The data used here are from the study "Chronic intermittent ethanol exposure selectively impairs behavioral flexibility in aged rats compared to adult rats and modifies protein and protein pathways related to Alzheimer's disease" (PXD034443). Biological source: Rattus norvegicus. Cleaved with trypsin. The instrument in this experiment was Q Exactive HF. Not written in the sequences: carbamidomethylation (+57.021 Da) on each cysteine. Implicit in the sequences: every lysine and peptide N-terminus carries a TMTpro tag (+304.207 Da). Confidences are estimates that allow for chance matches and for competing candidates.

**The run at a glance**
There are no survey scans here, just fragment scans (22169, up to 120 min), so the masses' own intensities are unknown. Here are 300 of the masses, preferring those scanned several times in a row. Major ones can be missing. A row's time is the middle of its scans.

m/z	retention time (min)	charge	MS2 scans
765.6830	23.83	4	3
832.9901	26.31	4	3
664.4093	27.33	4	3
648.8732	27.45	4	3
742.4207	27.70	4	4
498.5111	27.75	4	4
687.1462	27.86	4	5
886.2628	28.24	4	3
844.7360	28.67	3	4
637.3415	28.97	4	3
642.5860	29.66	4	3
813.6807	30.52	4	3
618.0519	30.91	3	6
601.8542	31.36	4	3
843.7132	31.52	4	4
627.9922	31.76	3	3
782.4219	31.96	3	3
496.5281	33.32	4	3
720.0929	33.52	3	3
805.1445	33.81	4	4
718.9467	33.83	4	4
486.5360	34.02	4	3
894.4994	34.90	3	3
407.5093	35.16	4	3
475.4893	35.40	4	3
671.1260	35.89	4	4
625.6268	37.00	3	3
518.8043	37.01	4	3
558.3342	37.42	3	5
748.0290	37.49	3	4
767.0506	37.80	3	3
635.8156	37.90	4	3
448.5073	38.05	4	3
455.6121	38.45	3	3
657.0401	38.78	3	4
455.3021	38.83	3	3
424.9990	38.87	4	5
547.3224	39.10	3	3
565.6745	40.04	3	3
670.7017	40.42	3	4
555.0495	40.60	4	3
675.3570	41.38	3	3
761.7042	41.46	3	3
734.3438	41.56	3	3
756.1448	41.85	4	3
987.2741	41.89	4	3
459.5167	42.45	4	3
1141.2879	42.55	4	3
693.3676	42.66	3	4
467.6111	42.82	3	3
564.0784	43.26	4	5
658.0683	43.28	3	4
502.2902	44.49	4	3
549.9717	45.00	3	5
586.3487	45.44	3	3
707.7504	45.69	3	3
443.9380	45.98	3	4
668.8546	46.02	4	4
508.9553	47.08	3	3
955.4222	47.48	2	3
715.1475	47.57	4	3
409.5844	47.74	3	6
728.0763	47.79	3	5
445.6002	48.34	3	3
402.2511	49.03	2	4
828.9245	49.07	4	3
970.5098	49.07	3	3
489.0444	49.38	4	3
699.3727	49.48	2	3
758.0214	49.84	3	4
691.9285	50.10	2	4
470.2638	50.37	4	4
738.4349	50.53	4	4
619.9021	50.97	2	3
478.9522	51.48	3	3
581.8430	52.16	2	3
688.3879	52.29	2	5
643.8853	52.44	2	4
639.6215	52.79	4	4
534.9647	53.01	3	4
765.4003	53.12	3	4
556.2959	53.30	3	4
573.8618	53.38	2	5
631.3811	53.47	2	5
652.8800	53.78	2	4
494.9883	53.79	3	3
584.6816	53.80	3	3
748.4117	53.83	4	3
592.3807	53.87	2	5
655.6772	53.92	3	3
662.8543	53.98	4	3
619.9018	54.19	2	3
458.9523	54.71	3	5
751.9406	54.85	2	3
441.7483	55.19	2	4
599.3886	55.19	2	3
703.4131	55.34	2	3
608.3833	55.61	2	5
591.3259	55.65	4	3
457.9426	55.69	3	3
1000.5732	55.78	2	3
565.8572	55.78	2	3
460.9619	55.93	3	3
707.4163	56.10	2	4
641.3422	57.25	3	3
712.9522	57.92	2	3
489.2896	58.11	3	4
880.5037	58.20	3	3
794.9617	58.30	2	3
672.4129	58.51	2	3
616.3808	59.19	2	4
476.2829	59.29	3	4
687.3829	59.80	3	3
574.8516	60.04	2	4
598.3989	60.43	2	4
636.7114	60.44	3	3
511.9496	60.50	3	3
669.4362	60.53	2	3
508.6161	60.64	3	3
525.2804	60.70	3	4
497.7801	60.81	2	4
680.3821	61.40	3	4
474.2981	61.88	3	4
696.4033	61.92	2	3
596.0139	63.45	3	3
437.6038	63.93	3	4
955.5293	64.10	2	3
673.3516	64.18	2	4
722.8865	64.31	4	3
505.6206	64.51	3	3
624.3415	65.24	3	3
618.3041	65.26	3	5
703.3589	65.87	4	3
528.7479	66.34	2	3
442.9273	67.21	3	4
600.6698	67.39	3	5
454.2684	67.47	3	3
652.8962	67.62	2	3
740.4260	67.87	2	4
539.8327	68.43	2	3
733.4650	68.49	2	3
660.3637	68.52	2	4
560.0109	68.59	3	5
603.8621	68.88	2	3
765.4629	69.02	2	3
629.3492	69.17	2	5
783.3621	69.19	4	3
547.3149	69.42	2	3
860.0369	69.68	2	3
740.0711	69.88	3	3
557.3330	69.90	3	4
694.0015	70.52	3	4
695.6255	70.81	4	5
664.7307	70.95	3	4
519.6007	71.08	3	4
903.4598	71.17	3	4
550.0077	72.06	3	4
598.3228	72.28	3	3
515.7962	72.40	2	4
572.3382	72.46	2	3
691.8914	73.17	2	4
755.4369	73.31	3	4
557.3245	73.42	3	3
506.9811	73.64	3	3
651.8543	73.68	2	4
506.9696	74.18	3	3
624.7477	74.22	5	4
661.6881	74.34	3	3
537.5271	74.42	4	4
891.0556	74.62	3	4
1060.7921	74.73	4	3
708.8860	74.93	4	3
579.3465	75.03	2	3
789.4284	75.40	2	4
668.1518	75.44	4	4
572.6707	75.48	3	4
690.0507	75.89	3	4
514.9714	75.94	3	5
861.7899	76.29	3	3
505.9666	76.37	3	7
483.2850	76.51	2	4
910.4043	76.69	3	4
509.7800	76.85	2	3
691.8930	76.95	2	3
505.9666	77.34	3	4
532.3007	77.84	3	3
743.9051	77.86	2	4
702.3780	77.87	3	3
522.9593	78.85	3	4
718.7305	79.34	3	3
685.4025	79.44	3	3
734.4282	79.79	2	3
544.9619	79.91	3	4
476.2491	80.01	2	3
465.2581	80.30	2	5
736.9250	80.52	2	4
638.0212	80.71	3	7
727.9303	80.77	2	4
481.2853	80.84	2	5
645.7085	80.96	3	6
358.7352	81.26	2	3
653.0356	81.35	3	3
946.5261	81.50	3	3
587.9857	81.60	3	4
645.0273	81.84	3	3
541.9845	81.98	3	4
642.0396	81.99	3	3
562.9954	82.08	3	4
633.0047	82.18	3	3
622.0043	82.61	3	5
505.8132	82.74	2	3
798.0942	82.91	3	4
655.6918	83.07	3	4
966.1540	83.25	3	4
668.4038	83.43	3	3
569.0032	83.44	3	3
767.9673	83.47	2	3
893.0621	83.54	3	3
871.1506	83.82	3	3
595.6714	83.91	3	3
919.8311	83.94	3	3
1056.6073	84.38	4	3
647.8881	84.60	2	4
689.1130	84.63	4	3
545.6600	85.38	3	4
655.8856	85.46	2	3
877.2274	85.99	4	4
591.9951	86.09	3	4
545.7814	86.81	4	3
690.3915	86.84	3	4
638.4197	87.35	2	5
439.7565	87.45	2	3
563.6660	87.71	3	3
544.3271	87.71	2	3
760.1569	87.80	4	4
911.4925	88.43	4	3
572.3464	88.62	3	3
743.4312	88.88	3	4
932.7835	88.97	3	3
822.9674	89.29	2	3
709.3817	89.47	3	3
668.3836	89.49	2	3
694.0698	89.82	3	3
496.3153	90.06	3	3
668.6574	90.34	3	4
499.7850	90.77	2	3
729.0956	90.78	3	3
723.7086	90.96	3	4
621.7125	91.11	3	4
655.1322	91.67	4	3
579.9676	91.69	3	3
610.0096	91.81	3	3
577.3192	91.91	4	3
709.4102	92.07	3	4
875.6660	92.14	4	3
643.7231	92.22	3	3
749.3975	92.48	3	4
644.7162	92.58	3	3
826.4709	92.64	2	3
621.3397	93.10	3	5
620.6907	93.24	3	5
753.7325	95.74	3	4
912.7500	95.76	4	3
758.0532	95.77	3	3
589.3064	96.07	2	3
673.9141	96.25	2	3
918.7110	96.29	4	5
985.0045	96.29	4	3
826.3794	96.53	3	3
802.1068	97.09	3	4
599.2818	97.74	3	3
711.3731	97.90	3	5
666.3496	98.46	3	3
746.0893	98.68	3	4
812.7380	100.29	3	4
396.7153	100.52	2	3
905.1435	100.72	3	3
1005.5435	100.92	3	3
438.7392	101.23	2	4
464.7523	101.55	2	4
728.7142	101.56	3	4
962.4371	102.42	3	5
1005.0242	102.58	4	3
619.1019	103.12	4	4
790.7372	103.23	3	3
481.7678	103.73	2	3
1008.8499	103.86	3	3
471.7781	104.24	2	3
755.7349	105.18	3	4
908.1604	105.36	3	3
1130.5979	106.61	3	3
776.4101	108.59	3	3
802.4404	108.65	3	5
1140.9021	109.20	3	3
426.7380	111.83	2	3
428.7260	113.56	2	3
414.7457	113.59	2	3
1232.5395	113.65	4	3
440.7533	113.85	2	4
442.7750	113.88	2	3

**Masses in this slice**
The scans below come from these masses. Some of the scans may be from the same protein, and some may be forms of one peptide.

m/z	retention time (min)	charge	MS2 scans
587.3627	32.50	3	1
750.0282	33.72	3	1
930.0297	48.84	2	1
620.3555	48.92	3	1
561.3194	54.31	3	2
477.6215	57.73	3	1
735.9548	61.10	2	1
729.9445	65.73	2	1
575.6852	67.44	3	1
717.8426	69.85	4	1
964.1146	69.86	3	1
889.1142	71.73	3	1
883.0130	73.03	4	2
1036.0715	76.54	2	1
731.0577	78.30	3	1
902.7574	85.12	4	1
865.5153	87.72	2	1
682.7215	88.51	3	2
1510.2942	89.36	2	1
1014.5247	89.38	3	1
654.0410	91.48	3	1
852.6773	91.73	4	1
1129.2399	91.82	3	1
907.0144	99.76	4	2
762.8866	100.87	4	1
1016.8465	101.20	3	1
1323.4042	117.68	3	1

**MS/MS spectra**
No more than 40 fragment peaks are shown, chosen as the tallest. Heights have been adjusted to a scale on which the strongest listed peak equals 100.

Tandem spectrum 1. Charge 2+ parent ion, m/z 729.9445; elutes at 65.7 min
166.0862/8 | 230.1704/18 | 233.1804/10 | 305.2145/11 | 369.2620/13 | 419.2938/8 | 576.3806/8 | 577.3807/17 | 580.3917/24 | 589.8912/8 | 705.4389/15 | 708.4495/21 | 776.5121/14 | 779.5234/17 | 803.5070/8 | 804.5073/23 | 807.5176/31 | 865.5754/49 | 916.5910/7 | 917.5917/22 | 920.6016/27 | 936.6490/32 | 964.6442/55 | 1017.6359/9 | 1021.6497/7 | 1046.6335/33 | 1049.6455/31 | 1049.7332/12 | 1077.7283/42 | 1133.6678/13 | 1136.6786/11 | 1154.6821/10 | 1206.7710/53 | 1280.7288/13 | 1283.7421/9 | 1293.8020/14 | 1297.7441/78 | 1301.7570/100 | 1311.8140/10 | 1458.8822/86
ID: KQVLESF (highly likely, 95%)
Ion assignments: {"precursor+": 1458.8822, "b3+": 964.6442, "b5+": 1206.7710, "b2+": 865.5754, "b4+": 1077.7283, "a3+": 936.6490, "b6+": 1293.8020, "a4+": 1049.7332, "whole tag": 305.2145, "y1+": 166.0862}

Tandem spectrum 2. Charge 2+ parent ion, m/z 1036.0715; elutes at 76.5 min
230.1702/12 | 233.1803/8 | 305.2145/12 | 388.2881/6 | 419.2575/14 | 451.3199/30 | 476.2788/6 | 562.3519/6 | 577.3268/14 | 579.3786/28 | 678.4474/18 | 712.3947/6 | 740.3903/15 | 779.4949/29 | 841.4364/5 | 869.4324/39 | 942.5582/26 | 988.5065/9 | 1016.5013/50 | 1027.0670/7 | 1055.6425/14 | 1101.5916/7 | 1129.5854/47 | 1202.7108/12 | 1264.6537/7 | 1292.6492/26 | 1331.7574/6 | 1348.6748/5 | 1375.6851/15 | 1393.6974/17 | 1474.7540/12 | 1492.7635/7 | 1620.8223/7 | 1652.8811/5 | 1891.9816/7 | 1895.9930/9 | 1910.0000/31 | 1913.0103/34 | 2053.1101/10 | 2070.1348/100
ID: NGTYEFLYTVQK (almost certain, 99%)
Ion assignments: {"b6+": 1016.5013, "b7+": 1129.5854, "b5+": 869.4324, "y1+": 451.3199, "y4+": 779.4949, "y2+": 579.3786, "b8+": 1292.6492, "y5+": 942.5582, "y3+": 678.4474, "b9+": 1393.6974, "b9-H2O+": 1375.6851, "b4+": 740.3903, "y6+": 1055.6425, "b1+": 419.2575, "b3+": 577.3268, "whole tag": 305.2145, "b10-H2O+": 1474.7540, "y7+": 1202.7108, "a6+": 988.5065, "precursor-H2O++": 1027.0670, "a7+": 1101.5916, "b11+": 1620.8223, "b10+": 1492.7635, "a8+": 1264.6537, "a4+": 712.3947, "y2-NH3+": 562.3519, "y8+": 1331.7574, "b2+": 476.2788, "a5+": 841.4364, "y11+": 1652.8811}

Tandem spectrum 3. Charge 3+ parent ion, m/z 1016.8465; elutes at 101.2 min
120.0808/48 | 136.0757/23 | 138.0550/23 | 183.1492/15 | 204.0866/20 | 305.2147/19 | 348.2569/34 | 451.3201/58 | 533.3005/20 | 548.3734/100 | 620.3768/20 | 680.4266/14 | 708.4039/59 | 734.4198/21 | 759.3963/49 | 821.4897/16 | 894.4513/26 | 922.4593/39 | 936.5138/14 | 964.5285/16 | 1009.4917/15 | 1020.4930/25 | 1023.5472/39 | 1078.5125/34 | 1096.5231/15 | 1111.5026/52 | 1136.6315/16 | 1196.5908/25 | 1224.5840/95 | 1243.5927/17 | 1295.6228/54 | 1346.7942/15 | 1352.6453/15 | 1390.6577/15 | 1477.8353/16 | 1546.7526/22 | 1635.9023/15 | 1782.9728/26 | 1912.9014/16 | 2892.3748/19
ID: MALNCCGIAGGVEQFISDICPK (almost certain, 99%)
Ion assignments: {"y2+": 548.3734, "b8+": 1224.5840, "y3+": 708.4039, "y1+": 451.3201, "b9+": 1295.6228, "b7+": 1111.5026, "imm(F)": 120.0808, "y6+": 1023.5472, "b5+": 894.4513, "a8+": 1196.5908, "b4+": 734.4198, "b3+": 620.3768, "whole tag": 305.2147, "y7+": 1136.6315, "y4+": 821.4897, "b15+": 1912.9014, "b10+": 1352.6453, "y5+": 936.5138}

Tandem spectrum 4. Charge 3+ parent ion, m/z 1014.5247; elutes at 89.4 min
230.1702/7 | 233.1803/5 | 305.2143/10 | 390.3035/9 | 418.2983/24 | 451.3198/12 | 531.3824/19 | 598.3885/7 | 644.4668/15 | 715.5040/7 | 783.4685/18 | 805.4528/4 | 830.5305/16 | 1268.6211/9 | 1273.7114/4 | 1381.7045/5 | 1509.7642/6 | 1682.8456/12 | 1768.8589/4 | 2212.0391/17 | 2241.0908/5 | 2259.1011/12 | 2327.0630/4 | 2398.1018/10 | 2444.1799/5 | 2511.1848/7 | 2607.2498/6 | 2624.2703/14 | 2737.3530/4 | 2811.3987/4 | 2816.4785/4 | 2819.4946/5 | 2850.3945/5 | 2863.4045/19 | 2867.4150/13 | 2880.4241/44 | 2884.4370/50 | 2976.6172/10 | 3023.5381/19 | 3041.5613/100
ID: ILIADSNNQCVQIFSNDGQFK with a sodium ion in place of a proton (+21.982 Da); the site is not settled (highly likely, 90%)
Ion assignments: {"precursor+": 3041.5613, "b1+": 418.2983, "b2+": 531.3824, "y4+": 783.4685, "y16+": 2212.0391, "b5+": 830.5305, "b3+": 644.4668, "y20+": 2624.2703, "y1+": 451.3198, "b17+": 2259.1011, "whole tag": 305.2143, "y18+": 2398.1018, "a1+": 390.3035, "y8+": 1268.6211, "y2+": 598.3885, "b4+": 715.5040, "y19+": 2511.1848, "y10+": 1509.7642, "y20-NH3+": 2607.2498, "y9+": 1381.7045, "b19+": 2444.1799, "b17-H2O+": 2241.0908, "y17+": 2327.0630, "y12+": 1768.8589, "b9+": 1273.7114}

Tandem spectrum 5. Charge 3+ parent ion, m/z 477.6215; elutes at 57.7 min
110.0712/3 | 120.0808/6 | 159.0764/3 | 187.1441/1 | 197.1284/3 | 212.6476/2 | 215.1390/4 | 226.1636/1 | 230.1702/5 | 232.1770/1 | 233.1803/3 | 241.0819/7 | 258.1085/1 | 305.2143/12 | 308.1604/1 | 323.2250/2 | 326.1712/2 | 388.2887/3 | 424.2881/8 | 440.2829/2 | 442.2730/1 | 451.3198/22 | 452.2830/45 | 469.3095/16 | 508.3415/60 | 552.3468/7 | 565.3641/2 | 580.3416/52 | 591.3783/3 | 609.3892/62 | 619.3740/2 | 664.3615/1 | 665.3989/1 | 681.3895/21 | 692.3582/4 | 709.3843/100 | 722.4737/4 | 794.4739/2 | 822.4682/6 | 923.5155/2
ID: FQEITGK (almost certain, 99%)
Ion assignments: {"b3+": 709.3843, "y3+": 609.3892, "y2+": 508.3415, "b2+": 580.3416, "b1+": 452.2830, "y1+": 451.3198, "a3+": 681.3895, "whole tag": 305.2143, "a1+": 424.2881, "a2+": 552.3468, "b4+": 822.4682, "imm(F)": 120.0808, "b3-NH3+": 692.3582, "int. IT": 215.1390, "y4+": 722.4737, "int. IT-H2O": 197.1284, "y3-H2O+": 591.3783, "int. TG": 159.0764, "b5+": 923.5155, "a4+": 794.4739, "int. IT-CO": 187.1441, "int. QE": 258.1085, "y1++": 226.1636}

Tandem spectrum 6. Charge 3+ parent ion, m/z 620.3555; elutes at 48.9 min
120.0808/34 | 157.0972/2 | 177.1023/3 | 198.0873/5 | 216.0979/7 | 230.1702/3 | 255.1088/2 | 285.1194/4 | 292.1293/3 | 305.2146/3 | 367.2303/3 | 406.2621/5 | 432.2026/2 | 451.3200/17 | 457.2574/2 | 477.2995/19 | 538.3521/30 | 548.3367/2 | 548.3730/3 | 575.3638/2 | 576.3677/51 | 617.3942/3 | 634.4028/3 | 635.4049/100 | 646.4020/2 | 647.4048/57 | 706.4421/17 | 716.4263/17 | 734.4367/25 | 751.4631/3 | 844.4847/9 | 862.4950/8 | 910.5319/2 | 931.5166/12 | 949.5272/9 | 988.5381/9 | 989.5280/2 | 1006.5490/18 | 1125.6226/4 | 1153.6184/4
ID: TAVASQSGFAPSK (almost certain, 99%)
Ion assignments: {"y3+": 635.4049, "b4+": 647.4048, "b3+": 576.3677, "imm(F)": 120.0808, "y2+": 538.3521, "b5+": 734.4367, "b2+": 477.2995, "b8+": 1006.5490, "y4+": 706.4421, "b5-H2O+": 716.4263, "y1+": 451.3200, "b7-H2O+": 931.5166, "b7+": 949.5272, "b8-H2O+": 988.5381, "b6-H2O+": 844.4847, "b6+": 862.4950, "int. SQ": 216.0979, "b1+": 406.2621, "int. SQ-H2O": 198.0873, "b9+": 1153.6184, "y8+": 1125.6226, "a3+": 548.3730, "int. SGF": 292.1293, "y3-H2O+": 617.3942, "whole tag": 305.2146, "b8-NH3+": 989.5280, "y6+": 910.5319}

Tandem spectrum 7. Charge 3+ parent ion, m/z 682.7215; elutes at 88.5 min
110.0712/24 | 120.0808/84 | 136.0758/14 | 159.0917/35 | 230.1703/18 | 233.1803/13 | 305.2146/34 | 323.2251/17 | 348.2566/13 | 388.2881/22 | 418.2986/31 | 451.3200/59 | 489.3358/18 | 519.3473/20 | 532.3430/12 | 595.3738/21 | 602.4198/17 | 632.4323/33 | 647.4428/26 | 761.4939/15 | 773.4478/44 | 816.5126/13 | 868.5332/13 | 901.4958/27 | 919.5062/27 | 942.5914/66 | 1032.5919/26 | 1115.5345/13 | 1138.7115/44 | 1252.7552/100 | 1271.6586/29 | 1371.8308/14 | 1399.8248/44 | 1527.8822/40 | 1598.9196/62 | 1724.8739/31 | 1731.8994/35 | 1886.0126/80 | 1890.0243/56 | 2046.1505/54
ID: LGGVEFNIDLPNK plus a sodium ion in place of a proton (+21.982 Da), site not determined (less likely, 30%)
Ion assignments: {"imm(F)": 120.0808, "y1+": 451.3200, "precursor+": 2046.1505, "whole tag": 305.2146, "b1+": 418.2986, "b9+": 1271.6586, "b3+": 532.3430}

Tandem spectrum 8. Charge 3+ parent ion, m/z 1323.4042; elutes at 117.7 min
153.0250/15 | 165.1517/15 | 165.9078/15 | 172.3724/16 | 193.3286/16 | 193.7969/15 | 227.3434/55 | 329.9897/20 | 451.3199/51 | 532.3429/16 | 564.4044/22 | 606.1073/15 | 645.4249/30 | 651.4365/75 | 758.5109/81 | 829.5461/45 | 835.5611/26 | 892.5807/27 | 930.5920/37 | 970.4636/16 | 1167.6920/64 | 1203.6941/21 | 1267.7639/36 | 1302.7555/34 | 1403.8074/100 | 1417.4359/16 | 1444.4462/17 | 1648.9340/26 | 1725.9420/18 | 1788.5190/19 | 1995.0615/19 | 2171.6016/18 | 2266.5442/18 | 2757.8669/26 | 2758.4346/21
ID: NILIATGSEVTPFPGITIDEDTIVSSTGALSLK (highly likely, 90%)
Ion assignments: {"b11+": 1403.8074, "b4+": 758.5109, "y3+": 651.4365, "y9+": 1167.6920, "y1+": 451.3199, "b5+": 829.5461, "b6+": 930.5920, "b10+": 1302.7555, "b3+": 645.4249, "y6+": 892.5807, "y5+": 835.5611, "y2+": 564.4044, "b9+": 1203.6941, "b2+": 532.3429}

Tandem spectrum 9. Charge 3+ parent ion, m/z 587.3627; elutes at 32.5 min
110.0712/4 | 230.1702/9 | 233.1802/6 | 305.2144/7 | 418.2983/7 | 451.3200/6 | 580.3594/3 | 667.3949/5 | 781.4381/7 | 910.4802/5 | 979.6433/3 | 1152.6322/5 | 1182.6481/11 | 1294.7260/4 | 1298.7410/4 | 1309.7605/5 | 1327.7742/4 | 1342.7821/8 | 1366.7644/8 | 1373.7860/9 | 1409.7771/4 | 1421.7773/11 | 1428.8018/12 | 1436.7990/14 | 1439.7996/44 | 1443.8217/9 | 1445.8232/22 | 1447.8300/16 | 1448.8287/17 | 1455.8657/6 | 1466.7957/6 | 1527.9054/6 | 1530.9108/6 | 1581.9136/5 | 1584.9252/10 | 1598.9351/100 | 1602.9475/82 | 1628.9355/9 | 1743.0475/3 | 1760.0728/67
ID: LKENSEK (more likely than not, 75%); else IKENSEK (less likely, 15%)
Ion assignments under the best match: {"precursor+": 1760.0728, "y6+": 1342.7821, "whole tag": 305.2144, "b1+": 418.2983, "y4+": 781.4381, "y1+": 451.3200, "y5+": 910.4802, "b6+": 1309.7605, "y3+": 667.3949, "y2+": 580.3594, "b3+": 979.6433}

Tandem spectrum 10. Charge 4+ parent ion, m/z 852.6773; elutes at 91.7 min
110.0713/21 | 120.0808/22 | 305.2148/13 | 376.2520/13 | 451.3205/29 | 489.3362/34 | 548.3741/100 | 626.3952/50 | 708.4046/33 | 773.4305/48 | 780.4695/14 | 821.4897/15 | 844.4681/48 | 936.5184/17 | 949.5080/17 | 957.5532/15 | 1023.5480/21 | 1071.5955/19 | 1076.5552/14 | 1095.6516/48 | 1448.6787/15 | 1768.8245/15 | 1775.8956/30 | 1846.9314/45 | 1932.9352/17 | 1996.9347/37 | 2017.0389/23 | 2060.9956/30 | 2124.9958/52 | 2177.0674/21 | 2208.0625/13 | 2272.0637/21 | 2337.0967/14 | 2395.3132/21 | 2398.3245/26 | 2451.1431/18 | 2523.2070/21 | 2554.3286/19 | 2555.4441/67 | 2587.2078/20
Relative to scan 3, this peptide measures about 359.16 Da heavier. Recurring here: scan 3's y1+, y2+, y3+, y4+, y5+ and y6+. Shifted by that mass: scan 3's b15+ to 2272.0637 (b18+ here).
ID: AIHM[+15.9949]ALNCCGIAGGVEQFISDICPK and a sodium ion in place of a proton (+21.982 Da), position not fixed by the fragments (highly likely, 90%)
Ion assignments: {"y2+": 548.3741, "b17+": 2124.9958, "b3+": 626.3952, "b4+": 773.4305, "b5+": 844.4681, "y14+": 1846.9314, "b16+": 1996.9347, "b2+": 489.3362, "y3+": 708.4046, "y13+": 1775.8956, "b17-CH4SO+": 2060.9956, "y1+": 451.3205, "y16+": 2017.0389, "imm(F)": 120.0808, "y17+": 2177.0674, "imm(H)": 110.0713, "y6+": 1023.5480, "b21-CH4SO+": 2523.2070, "b18+": 2272.0637, "b21+": 2587.2078, "b7+": 1071.5955, "y19+": 2451.1431, "b16-CH4SO+": 1932.9352, "y5+": 936.5184, "b6+": 957.5532, "b10+": 1448.6787, "y4+": 821.4897, "y18+": 2337.0967, "b5-CH4SO+": 780.4695, "b18-CH4SO+": 2208.0625, "whole tag": 305.2148, "b1+": 376.2520}

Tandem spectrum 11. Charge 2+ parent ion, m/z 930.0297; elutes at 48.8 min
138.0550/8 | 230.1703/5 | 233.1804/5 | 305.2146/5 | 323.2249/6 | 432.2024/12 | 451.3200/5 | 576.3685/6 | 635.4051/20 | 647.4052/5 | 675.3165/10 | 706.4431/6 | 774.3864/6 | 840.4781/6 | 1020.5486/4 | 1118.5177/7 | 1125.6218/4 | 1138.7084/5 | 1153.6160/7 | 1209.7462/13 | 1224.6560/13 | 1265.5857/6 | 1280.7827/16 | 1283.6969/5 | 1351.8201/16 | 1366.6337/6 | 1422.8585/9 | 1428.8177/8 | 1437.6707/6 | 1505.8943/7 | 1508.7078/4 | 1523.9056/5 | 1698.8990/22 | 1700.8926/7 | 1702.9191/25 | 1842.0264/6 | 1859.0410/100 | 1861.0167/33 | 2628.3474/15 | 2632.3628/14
Same neutral mass as scan 6, in a different charge state and at about the same time. Recurring here: that scan's b3+, b4+, b9+, y1+, y3+, y4+ and y8+.
ID: TAVASQSGFAPSK (almost certain, 99%)
Ion assignments: {"y3+": 635.4051, "b10+": 1224.6560, "b9+": 1153.6160, "y4+": 706.4431, "b3+": 576.3685, "y1+": 451.3200, "b4+": 647.4052, "y10+": 1283.6969, "whole tag": 305.2146, "y8+": 1125.6218}

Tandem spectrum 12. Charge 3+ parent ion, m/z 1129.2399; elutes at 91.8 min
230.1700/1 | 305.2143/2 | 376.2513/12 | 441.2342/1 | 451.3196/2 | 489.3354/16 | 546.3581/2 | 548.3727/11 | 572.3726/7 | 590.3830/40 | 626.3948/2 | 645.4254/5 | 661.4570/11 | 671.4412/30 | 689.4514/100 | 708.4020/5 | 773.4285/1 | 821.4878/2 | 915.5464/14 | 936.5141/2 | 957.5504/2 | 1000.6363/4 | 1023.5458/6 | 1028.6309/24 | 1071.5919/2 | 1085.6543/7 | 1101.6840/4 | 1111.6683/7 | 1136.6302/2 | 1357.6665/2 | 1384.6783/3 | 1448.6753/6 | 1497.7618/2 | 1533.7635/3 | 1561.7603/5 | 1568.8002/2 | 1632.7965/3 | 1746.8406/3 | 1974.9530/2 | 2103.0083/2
Relative to scan 10, the neutral mass is about 21.98 Da lighter. Recurring here: that scan's b7+, b10+, y1+, y2+, y3+, y4+, y5+ and y6+. Moved by the same mass: scan 10's b16+ to 1974.9530, b17+ to 2103.0083.
ID: AIHM[+15.9949]ALNCCGIAGGVEQFISDICPK (almost certain, 99%)
Ion assignments: {"b2+": 489.3354, "b1+": 376.2513, "y2+": 548.3727, "b10+": 1448.6753, "y6+": 1023.5458, "y3+": 708.4020, "b11+": 1561.7603, "a11+": 1533.7635, "b12+": 1632.7965, "b14+": 1746.8406, "b10-CH4SO+": 1384.6783, "b11-CH4SO+": 1497.7618, "y4+": 821.4878, "y7+": 1136.6302, "b3+": 626.3948, "b12-CH4SO+": 1568.8002, "b6+": 957.5504, "b16+": 1974.9530, "b17+": 2103.0083, "whole tag": 305.2143, "y1+": 451.3196, "y5+": 936.5141, "b7+": 1071.5919, "b4+": 773.4285}

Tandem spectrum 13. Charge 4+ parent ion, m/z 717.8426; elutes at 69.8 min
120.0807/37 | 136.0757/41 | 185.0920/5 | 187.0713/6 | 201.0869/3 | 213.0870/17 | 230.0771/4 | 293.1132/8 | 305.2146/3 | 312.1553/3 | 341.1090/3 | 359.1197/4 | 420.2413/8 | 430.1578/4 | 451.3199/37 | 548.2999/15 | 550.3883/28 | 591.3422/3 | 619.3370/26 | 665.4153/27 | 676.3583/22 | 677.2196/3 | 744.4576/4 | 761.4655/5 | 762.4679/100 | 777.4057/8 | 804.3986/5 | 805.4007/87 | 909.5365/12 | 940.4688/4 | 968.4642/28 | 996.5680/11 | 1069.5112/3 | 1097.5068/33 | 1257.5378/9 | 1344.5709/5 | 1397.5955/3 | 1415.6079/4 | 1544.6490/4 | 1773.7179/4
ID: DQAGEYECSAENDVSFPDVK (almost certain, 99%)
Ion assignments: {"y4+": 762.4679, "b5+": 805.4007, "imm(Y)": 136.0757, "imm(F)": 120.0807, "y1+": 451.3199, "b7+": 1097.5068, "b6+": 968.4642, "y2+": 550.3883, "y3+": 665.4153, "b3+": 619.3370, "b4+": 676.3583, "int. PD": 213.0870, "b2+": 548.2999, "y5+": 909.5365, "y6+": 996.5680, "b8+": 1257.5378, "a5+": 777.4057, "b1+": 420.2413, "int. EY": 293.1132, "int. GE": 187.0713, "int. PD-CO": 185.0920, "b9+": 1344.5709, "b10+": 1415.6079, "int. ND": 230.0771, "y4-H2O+": 744.4576, "a6+": 940.4688, "int. AEND": 430.1578, "int. END": 359.1197, "b13+": 1773.7179, "b11+": 1544.6490, "int. END-H2O": 341.1090, "int. PDV": 312.1553, "b10-H2O+": 1397.5955, "whole tag": 305.2146, "a7+": 1069.5112, "int. AE": 201.0869, "a3+": 591.3422}

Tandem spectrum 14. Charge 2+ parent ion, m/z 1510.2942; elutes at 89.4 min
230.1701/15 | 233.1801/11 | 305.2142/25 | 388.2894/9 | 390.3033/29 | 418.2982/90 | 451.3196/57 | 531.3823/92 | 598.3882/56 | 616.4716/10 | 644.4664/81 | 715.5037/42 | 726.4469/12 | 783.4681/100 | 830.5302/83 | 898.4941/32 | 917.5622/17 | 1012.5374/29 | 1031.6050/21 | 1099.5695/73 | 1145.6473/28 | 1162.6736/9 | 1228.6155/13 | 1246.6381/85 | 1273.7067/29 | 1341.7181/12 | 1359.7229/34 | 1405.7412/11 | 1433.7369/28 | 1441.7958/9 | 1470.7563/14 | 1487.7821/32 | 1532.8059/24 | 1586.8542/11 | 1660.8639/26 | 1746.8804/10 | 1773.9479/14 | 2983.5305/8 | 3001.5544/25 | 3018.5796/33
Relative to scan 4, the neutral mass is about 21.98 Da lighter. Shared peaks include that scan's b2+, b3+, b4+, b5+, b9+, y1+, y2+ and y4+. Shifted by that mass: scan 4's y8+ to 1246.6381, y9+ to 1359.7229, y10+ to 1487.7821, y12+ to 1746.8804.
ID: ILIADSNNQCVQIFSNDGQFK (almost certain, 99%)
Ion assignments: {"y4+": 783.4681, "b2+": 531.3823, "b1+": 418.2982, "y8+": 1246.6381, "b5+": 830.5302, "b3+": 644.4664, "y7+": 1099.5695, "y1+": 451.3196, "y2+": 598.3882, "b4+": 715.5037, "y9+": 1359.7229, "y5+": 898.4941, "y10+": 1487.7821, "y6+": 1012.5374, "b9+": 1273.7067, "a1+": 390.3033, "b10+": 1433.7369, "b8+": 1145.6473, "b12+": 1660.8639, "whole tag": 305.2142, "b11+": 1532.8059, "b7+": 1031.6050, "b6+": 917.5622, "b13+": 1773.9479, "y10-NH3+": 1470.7563, "y3+": 726.4469, "y9-H2O+": 1341.7181, "y11+": 1586.8542, "a10+": 1405.7412, "a3+": 616.4716, "y12+": 1746.8804}

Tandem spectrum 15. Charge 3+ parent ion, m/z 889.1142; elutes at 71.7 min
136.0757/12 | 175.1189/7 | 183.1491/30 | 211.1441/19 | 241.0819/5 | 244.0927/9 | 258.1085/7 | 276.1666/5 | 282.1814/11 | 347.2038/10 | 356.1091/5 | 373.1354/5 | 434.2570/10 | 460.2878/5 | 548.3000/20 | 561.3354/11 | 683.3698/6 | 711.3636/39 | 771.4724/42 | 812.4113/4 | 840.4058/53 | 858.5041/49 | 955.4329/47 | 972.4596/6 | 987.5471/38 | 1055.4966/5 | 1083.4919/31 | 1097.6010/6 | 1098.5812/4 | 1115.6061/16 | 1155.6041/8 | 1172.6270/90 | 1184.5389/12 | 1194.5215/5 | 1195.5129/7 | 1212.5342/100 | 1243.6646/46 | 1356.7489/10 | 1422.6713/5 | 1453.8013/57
ID: ENYEDQEPLAGQESPITLATR (almost certain, 99%)
Ion assignments: {"b7+": 1212.5342, "y11+": 1172.6270, "y14+": 1453.8013, "b4+": 840.4058, "y8+": 858.5041, "b5+": 955.4329, "y12+": 1243.6646, "y7+": 771.4724, "b3+": 711.3636, "y9+": 987.5471, "b6+": 1083.4919, "int. PL-CO": 183.1491, "b2+": 548.3000, "int. PL": 211.1441, "y10+": 1115.6061, "a7+": 1184.5389, "imm(Y)": 136.0757, "int. PLA": 282.1814, "y5+": 561.3354, "b1+": 434.2570, "y13+": 1356.7489, "y3+": 347.2038, "int. DQ": 244.0927, "y11-NH3+": 1155.6041, "y1+": 175.1189, "int. QE": 258.1085, "b7-NH3+": 1195.5129, "a3+": 683.3698, "y10-H2O+": 1097.6010, "int. EDQ": 373.1354, "b7-H2O+": 1194.5215, "y4+": 460.2878, "a6+": 1055.4966, "b9+": 1422.6713, "y2+": 276.1666, "a4+": 812.4113, "y10-NH3+": 1098.5812}

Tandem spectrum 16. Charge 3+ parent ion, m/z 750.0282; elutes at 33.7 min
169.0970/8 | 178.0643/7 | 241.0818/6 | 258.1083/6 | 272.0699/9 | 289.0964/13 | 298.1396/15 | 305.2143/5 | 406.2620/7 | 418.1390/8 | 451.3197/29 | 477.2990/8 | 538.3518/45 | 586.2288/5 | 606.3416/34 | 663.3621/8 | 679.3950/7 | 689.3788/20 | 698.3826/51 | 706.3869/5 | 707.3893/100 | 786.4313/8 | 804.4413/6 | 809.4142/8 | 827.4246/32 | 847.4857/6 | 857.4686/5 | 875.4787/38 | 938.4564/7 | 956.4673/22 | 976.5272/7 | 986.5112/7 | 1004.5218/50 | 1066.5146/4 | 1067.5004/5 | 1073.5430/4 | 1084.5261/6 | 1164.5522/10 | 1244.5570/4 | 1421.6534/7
ID: TAETPAECQEECSK (almost certain, 99%)
Ion assignments: {"b4+": 707.3893, "y3+": 698.3826, "b7+": 1004.5218, "y2+": 538.3518, "b6+": 875.4787, "b3+": 606.3416, "y4+": 827.4246, "y1+": 451.3197, "y5+": 956.4673, "b4-H2O+": 689.3788, "int. PAE": 298.1396, "int. CQ": 289.0964, "b8+": 1164.5522, "int. PA": 169.0970, "b5-H2O+": 786.4313, "y4-H2O+": 809.4142, "int. ECQ": 418.1390, "b2+": 477.2990, "a4+": 679.3950, "b1+": 406.2620, "a7+": 976.5272, "y5-H2O+": 938.4564, "b10+": 1421.6534, "b7-H2O+": 986.5112, "a6+": 847.4857, "int. QE": 258.1083, "b5+": 804.4413, "y6+": 1084.5261, "y6-NH3+": 1067.5004, "int. PAECQ": 586.2288, "whole tag": 305.2143, "b6-H2O+": 857.4686, "y6-H2O+": 1066.5146, "y7+": 1244.5570}

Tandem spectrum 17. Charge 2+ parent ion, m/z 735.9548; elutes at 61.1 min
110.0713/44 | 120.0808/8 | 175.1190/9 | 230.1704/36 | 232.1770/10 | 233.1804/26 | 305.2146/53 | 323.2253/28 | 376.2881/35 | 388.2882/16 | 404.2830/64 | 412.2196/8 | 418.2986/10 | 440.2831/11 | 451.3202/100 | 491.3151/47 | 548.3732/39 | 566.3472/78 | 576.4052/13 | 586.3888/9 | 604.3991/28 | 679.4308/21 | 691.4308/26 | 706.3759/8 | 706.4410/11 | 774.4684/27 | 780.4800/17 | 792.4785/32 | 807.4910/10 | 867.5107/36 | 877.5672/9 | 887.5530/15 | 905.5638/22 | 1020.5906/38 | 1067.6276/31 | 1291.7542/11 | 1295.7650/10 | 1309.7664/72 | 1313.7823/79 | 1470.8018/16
ID: VSISTLN[+0.9840]K (almost certain, 99%)
Ion assignments: {"y1+": 451.3202, "y2+": 566.3472, "b1+": 404.2830, "whole tag": 305.2146, "b2+": 491.3151, "b7+": 1020.5906, "y5+": 867.5107, "a1+": 376.2881, "b5+": 792.4785, "y7+": 1067.6276, "b3+": 604.3991, "b5-H2O+": 774.4684, "b4+": 691.4308, "b6+": 905.5638, "y3+": 679.4308, "y4+": 780.4800, "b6-H2O+": 887.5530, "a3+": 576.4052, "b3-H2O+": 586.3888, "a6+": 877.5672}

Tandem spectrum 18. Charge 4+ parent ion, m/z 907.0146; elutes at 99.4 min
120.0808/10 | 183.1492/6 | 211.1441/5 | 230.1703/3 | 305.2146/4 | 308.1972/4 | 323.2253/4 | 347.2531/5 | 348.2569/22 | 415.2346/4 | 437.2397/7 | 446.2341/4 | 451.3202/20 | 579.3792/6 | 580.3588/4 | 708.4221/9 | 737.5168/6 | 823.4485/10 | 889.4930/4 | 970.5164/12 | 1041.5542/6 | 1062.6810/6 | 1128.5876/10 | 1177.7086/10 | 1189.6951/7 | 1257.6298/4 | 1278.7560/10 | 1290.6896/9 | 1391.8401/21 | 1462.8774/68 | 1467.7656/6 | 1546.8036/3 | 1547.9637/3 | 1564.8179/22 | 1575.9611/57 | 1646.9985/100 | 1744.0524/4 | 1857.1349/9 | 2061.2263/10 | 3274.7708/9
ID: KPLDDTLALAPLFGPPLESAFDEQK (almost certain, 99%)
Ion assignments: {"b10+": 1646.9985, "b8+": 1462.8774, "b9+": 1575.9611, "y11+": 1564.8179, "b7+": 1391.8401, "y1+": 451.3202, "y5+": 970.5164, "y7+": 1128.5876, "imm(F)": 120.0808, "b6+": 1278.7560, "b14+": 2061.2263, "b5+": 1177.7086, "y4+": 823.4485, "y3+": 708.4221, "b12+": 1857.1349, "int. PPLE": 437.2397, "b4+": 1062.6810, "y2+": 579.3792, "int. PL-CO": 183.1492, "b1+": 737.5168, "y10+": 1467.7656, "y6+": 1041.5542, "int. PL": 211.1441, "whole tag": 305.2146, "int. PLFG": 415.2346, "b11+": 1744.0524, "int. PPL": 308.1972, "y8+": 1257.6298, "y11-H2O+": 1546.8036, "a9+": 1547.9637}

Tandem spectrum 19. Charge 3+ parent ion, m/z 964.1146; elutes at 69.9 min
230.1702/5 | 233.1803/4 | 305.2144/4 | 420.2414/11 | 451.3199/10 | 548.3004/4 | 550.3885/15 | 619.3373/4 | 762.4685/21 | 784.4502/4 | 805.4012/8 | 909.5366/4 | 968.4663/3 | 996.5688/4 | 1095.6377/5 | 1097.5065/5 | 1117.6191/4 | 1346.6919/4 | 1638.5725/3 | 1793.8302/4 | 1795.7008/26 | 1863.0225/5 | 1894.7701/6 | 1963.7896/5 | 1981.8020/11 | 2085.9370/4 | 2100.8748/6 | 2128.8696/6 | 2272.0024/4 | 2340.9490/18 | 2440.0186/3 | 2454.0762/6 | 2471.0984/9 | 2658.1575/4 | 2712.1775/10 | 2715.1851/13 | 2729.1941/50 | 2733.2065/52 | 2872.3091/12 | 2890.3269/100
Against scan 13, this peptide measures about 21.98 Da heavier. Shared peaks include that scan's b5+, b6+, b7+, y1+, y2+, y4+, y5+ and y6+. Moved by the same mass: that scan's b13+ to 1795.7008.
ID: DQAGEYECSAENDVSFPDVK with a sodium ion in place of a proton (+21.982 Da) (unlocalised) (highly likely, 90%)
Ion assignments: {"precursor+": 2890.3269, "b13+": 1795.7008, "y4+": 762.4685, "b18+": 2340.9490, "y2+": 550.3885, "b15+": 1981.8020, "b1+": 420.2414, "y1+": 451.3199, "y19+": 2471.0984, "b5+": 805.4012, "a16+": 2100.8748, "b14+": 1894.7701, "y19-NH3+": 2454.0762, "b16+": 2128.8696, "b15-H2O+": 1963.7896, "y7+": 1095.6377, "b7+": 1097.5065, "y6+": 996.5688, "y13+": 1793.8302, "y5+": 909.5366, "b3+": 619.3373, "b2+": 548.3004, "y9+": 1346.6919, "y17+": 2272.0024, "whole tag": 305.2144, "y15+": 2085.9370, "b19+": 2440.0186, "b6+": 968.4663}

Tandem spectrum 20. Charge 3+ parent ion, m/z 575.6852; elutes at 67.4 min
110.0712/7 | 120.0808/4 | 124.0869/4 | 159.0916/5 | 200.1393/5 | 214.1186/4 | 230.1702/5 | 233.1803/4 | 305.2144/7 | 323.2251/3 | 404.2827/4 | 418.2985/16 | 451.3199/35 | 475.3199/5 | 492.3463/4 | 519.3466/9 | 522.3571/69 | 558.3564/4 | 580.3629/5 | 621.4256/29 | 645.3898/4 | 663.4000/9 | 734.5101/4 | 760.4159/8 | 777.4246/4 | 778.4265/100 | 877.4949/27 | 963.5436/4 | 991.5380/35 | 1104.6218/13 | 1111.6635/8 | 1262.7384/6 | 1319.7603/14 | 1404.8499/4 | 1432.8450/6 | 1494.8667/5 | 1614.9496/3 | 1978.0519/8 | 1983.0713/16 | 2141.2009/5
ID: LTGSDVNLVAK (almost certain, 99%)
Ion assignments: {"b5+": 778.4265, "y2+": 522.3571, "b7+": 991.5380, "y1+": 451.3199, "y3+": 621.4256, "b6+": 877.4949, "b1+": 418.2985, "b8+": 1104.6218, "b2+": 519.3466, "b4+": 663.4000, "b5-H2O+": 760.4159, "whole tag": 305.2144, "int. VN": 214.1186, "a7+": 963.5436, "y4+": 734.5101, "b3-H2O+": 558.3564, "b4-H2O+": 645.3898}

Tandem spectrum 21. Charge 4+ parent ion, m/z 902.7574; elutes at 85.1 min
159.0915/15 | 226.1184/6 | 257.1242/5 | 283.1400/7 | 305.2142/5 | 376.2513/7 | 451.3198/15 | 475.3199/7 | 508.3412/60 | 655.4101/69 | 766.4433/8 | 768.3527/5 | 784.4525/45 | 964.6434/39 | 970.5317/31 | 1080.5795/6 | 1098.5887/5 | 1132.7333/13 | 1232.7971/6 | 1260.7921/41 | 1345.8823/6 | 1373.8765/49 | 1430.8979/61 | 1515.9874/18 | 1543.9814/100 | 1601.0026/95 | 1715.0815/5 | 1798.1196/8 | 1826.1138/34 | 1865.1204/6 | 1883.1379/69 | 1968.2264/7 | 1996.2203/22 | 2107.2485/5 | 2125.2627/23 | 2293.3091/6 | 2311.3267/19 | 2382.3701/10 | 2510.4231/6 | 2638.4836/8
ID: AVGKPAQLGLGPQGLEADAQQWEFGK (almost certain, 99%)
Ion assignments: {"b10+": 1543.9814, "b11+": 1601.0026, "y3+": 655.4101, "b14+": 1883.1379, "b9+": 1430.8979, "y2+": 508.3412, "b8+": 1373.8765, "y4+": 784.4525, "b7+": 1260.7921, "b4+": 964.6434, "b13+": 1826.1138, "y5+": 970.5317, "b16+": 2125.2627, "b15+": 1996.2203, "b18+": 2311.3267, "a10+": 1515.9874, "imm(W)": 159.0915, "y1+": 451.3198, "b6+": 1132.7333, "b19+": 2382.3701, "y4-H2O+": 766.4433, "a13+": 1798.1196, "b21+": 2638.4836, "a15+": 1968.2264, "b2+": 475.3199, "int. GPQ": 283.1400, "b1+": 376.2513, "b14-H2O+": 1865.1204, "y6-H2O+": 1080.5795, "b20+": 2510.4231, "b18-H2O+": 2293.3091, "a8+": 1345.8823, "int. PQ": 226.1184, "a7+": 1232.7971, "y6+": 1098.5887, "int. QQ": 257.1242, "b16-H2O+": 2107.2485, "whole tag": 305.2142}

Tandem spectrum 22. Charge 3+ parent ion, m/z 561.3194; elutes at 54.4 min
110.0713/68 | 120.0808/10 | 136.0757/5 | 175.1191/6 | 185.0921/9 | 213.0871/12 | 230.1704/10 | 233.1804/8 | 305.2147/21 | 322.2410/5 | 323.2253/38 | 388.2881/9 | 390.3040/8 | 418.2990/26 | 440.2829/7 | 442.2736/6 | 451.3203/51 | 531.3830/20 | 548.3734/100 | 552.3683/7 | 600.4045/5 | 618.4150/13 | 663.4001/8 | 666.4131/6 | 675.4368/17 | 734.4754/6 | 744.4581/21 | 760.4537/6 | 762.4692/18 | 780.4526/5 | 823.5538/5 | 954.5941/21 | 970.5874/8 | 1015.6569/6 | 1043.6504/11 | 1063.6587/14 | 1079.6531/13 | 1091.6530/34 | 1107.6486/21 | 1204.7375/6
ID: ILSGSCPDPK (almost certain, 99%)
Ion assignments: {"y2+": 548.3734, "y1+": 451.3203, "b1+": 418.2990, "whole tag": 305.2147, "b5-H2O+": 744.4581, "b2+": 531.3830, "b5+": 762.4692, "b4+": 675.4368, "b3+": 618.4150, "int. PD": 213.0871, "int. PD-CO": 185.0921, "y3+": 663.4001, "a1+": 390.3040, "a5+": 734.4754, "y4+": 760.4537, "b3-H2O+": 600.4045}

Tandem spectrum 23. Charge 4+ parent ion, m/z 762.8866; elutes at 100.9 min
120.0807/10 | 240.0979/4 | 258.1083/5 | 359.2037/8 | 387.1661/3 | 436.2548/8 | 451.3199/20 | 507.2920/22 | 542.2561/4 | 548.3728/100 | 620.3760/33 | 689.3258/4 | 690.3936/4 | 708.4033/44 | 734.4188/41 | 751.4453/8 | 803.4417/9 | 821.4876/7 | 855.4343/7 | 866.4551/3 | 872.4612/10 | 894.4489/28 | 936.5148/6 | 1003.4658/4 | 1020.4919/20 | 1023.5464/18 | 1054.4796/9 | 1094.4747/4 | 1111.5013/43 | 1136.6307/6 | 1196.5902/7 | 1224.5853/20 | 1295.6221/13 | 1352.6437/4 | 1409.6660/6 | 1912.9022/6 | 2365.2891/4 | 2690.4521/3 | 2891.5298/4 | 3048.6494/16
Same neutral mass as scan 3, in a different charge state and at about the same time. Shared peaks include scan 3's b15+, y1+, y2+, y3+, y4+, y5+, y6+ and y7+.
ID: MALNCCGIAGGVEQFISDICPK (almost certain, 99%)
Ion assignments: {"y2+": 548.3728, "y3+": 708.4033, "b7+": 1111.5013, "b4+": 734.4188, "b3+": 620.3760, "b5+": 894.4489, "b2+": 507.2920, "b8+": 1224.5853, "y1+": 451.3199, "y6+": 1023.5464, "b9+": 1295.6221, "imm(F)": 120.0807, "b6+": 1054.4796, "b1+": 436.2548, "y4+": 821.4876, "a8+": 1196.5902, "y7+": 1136.6307, "b11+": 1409.6660, "y5+": 936.5148, "b15+": 1912.9022, "int. EQ": 258.1083, "b10+": 1352.6437, "y3-H2O+": 690.3936, "b7-NH3+": 1094.4747, "int. EQ-H2O": 240.0979, "a5+": 866.4551}

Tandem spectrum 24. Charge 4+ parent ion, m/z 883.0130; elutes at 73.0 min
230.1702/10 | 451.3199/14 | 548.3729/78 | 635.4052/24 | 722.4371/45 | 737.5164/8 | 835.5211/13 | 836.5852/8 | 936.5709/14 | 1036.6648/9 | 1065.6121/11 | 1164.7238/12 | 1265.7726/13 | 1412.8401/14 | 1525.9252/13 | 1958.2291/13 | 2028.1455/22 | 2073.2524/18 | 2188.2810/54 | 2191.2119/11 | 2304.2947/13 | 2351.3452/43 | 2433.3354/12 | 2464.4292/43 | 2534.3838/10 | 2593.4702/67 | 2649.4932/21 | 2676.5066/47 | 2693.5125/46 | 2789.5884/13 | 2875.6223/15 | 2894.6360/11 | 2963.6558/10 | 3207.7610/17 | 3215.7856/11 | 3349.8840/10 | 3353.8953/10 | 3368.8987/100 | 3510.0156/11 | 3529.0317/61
ID: KVAEQTFIKDDYLETLSSPK (almost certain, 99%)
Ion assignments: {"y2+": 548.3729, "b14+": 2593.4702, "precursor+": 3529.0317, "b11+": 2188.2810, "b15-H2O+": 2676.5066, "y4+": 722.4371, "b12+": 2351.3452, "b13+": 2464.4292, "y3+": 635.4052, "b10+": 2073.2524, "y1+": 451.3199, "b7+": 1412.8401, "y6+": 936.5709, "y5+": 835.5211, "b16-H2O+": 2789.5884, "b6+": 1265.7726, "b8+": 1525.9252, "b9+": 1958.2291, "b5+": 1164.7238, "b17+": 2894.6360, "y7+": 1065.6121, "b18-H2O+": 2963.6558, "b4+": 1036.6648, "b2+": 836.5852, "b1+": 737.5164}

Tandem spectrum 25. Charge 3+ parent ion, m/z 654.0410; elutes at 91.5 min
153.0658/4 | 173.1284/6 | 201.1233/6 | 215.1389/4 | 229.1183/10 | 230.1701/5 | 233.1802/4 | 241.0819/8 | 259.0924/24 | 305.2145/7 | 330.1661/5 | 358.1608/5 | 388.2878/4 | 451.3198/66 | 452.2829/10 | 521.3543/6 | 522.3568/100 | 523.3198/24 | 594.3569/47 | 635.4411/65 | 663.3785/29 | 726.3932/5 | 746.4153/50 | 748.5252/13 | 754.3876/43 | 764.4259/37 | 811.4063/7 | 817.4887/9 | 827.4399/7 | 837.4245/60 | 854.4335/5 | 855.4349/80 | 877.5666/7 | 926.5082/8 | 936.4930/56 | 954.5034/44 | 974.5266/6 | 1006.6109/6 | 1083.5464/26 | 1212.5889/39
ID: FAACTVEEILAK (almost certain, 99%)
Ion assignments: {"y2+": 522.3568, "b5+": 855.4349, "y1+": 451.3198, "y3+": 635.4411, "b5-H2O+": 837.4245, "b6-H2O+": 936.4930, "b3+": 594.3569, "b6+": 954.5034, "b4+": 754.3876, "b8+": 1212.5889, "b7+": 1083.5464, "b2+": 523.3198, "int. EE": 259.0924, "y4+": 748.5252, "int. VE": 229.1183, "b1+": 452.2829, "int. EE-H2O": 241.0819, "a6+": 926.5082, "y5+": 877.5666, "whole tag": 305.2145, "a5+": 827.4399, "y6+": 1006.6109, "int. TV": 201.1233, "int. TV-CO": 173.1284, "int. VEE": 358.1608, "int. TVE": 330.1661, "a4+": 726.3932}

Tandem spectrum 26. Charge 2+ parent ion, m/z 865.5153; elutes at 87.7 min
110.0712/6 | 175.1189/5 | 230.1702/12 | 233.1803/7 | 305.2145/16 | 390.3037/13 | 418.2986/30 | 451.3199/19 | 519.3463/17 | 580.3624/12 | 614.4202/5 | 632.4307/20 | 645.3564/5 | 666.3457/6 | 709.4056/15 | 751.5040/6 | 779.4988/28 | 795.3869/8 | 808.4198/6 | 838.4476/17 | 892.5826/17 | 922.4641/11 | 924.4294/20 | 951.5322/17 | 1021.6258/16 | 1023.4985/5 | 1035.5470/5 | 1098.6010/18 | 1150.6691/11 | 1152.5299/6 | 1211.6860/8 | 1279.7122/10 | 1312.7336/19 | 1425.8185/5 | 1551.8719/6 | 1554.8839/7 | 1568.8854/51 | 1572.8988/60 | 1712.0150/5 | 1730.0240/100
ID: ITLFLEEEK (almost certain, 99%)
Ion assignments: {"precursor+": 1730.0240, "b1+": 418.2986, "b4+": 779.4988, "b3+": 632.4307, "y1+": 451.3199, "y8+": 1312.7336, "y6+": 1098.6010, "b2+": 519.3463, "b5+": 892.5826, "y5+": 951.5322, "y4+": 838.4476, "b6+": 1021.6258, "whole tag": 305.2145, "y3+": 709.4056, "a1+": 390.3037, "y2+": 580.3624, "b7+": 1150.6691, "b8+": 1279.7122, "y7+": 1211.6860, "a4+": 751.5040, "b3-H2O+": 614.4202}

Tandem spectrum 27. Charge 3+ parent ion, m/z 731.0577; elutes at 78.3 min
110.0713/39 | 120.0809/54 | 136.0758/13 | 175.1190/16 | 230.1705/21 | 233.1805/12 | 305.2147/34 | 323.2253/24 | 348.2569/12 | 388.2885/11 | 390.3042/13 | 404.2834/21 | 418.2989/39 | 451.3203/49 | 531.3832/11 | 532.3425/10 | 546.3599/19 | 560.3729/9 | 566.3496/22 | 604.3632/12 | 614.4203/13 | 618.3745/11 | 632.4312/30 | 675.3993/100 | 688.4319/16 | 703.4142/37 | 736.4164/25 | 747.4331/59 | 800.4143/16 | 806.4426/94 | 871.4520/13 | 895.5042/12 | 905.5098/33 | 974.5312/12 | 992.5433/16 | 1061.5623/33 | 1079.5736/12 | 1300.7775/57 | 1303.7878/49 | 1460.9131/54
ID: LQEMVSSIQASM[+15.9949]DK (almost certain, 99%)
Ion assignments: {"b3+": 675.3993, "b4+": 806.4426, "y1+": 451.3203, "b1+": 418.2989, "whole tag": 305.2147, "b7-H2O+": 1061.5623, "b5+": 905.5098, "y4-CH4SO+": 736.4164, "y2+": 566.3496, "b2+": 546.3599, "y4+": 800.4143, "b6+": 992.5433, "y5+": 871.4520, "a1+": 390.3042, "b7+": 1079.5736, "b6-H2O+": 974.5312}

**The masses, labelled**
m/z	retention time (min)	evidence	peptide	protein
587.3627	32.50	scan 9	LKENSEK (I or L uncertain)	Psmc3
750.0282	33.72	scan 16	TAETPAECQEECSK	Tnks1bp1
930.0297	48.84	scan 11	TAVASQSGFAPSK	Anln
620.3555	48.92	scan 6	TAVASQSGFAPSK	Anln
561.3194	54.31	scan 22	ILSGSCPDPK	Vcpip1
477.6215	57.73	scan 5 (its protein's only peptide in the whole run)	FQEITGK	Hbs1l (rests on one peptide)
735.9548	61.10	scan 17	VSISTLN[+0.9840]K	Negr1
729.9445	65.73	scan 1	KQVLESF	Cd9
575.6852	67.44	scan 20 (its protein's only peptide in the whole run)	LTGSDVNLVAK	Ldlr (rests on one peptide)
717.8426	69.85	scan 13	DQAGEYECSAENDVSFPDVK	Negr1
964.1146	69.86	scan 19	DQAGEYECSAENDVSFPDVK with a sodium ion in place of a proton (+21.982 Da); the site is not settled	Negr1
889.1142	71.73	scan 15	ENYEDQEPLAGQESPITLATR	Tnks1bp1
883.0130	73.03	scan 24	KVAEQTFIKDDYLETLSSPK	Sgip1
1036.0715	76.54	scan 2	NGTYEFLYTVQK	Trim2
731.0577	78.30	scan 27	LQEMVSSIQASM[+15.9949]DK	Vcpip1
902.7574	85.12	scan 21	AVGKPAQLGLGPQGLEADAQQWEFGK	Tnks1bp1
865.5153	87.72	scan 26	ITLFLEEEK	Anln
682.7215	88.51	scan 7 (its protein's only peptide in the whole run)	LGGVEFNIDLPNK + a sodium ion in place of a proton (+21.982 Da) (site open) (only a guess)	Atox1, if the peptide is right (rests on one peptide)
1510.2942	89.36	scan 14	ILIADSNNQCVQIFSNDGQFK	Trim2
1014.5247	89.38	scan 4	ILIADSNNQCVQIFSNDGQFK with a sodium ion in place of a proton (+21.982 Da) (unlocalised)	Trim2
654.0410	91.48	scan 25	FAACTVEEILAK	Tnks1bp1
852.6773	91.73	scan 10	AIHM[+15.9949]ALNCCGIAGGVEQFISDICPK plus a sodium ion in place of a proton (+21.982 Da), site not determined	Cd9
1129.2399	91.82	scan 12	AIHM[+15.9949]ALNCCGIAGGVEQFISDICPK	Cd9
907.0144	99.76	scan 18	KPLDDTLALAPLFGPPLESAFDEQK	Sgip1
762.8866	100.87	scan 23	MALNCCGIAGGVEQFISDICPK	Cd9
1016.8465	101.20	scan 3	MALNCCGIAGGVEQFISDICPK	Cd9
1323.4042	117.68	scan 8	NILIATGSEVTPFPGITIDEDTIVSSTGALSLK	Dld

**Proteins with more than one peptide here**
- Scans 1, 3, 10, 12 and 23: 3 peptides of CD9 antigen (Cd9, P40241). These scans cover residues 143-174 of its 226 residues.
- Scans 2, 4 and 14: 2 peptides of Tripartite motif-containing protein 2 (Trim2, D3ZQG6). These scans cover residues 386-397 and 500-520 of its 744 residues.
- Scans 6, 11 and 26: 2 peptides of Anillin, actin binding protein (Anln, A0A8I6AE50). These scans cover residues 512-520 and 781-793 of its 1134 residues.
- Scans 13, 17 and 19: 2 peptides of Neuronal growth regulator 1 (Negr1, Q9Z0J8). These scans cover residues 85-92 and 190-209 of its 348 residues.
- Scans 15, 16, 21 and 25: 4 peptides of Tankyrase 1 binding protein 1 (Tnks1bp1, D3ZF26). These scans cover residues 151-162, 219-232, 583-603 and 813-838 of its 1705 residues.
- Scans 18 and 24: 2 peptides of SH3-containing GRB2-like protein 3-interacting protein 1 (Sgip1, P0DJJ3). These scans cover residues 189-213 and 381-400 of its 827 residues.
- Scans 22 and 27: 2 peptides of Deubiquitinating protein VCPIP1 (Vcpip1, Q8CF97). These scans cover residues 43-52 and 1108-1121 of its 1221 residues.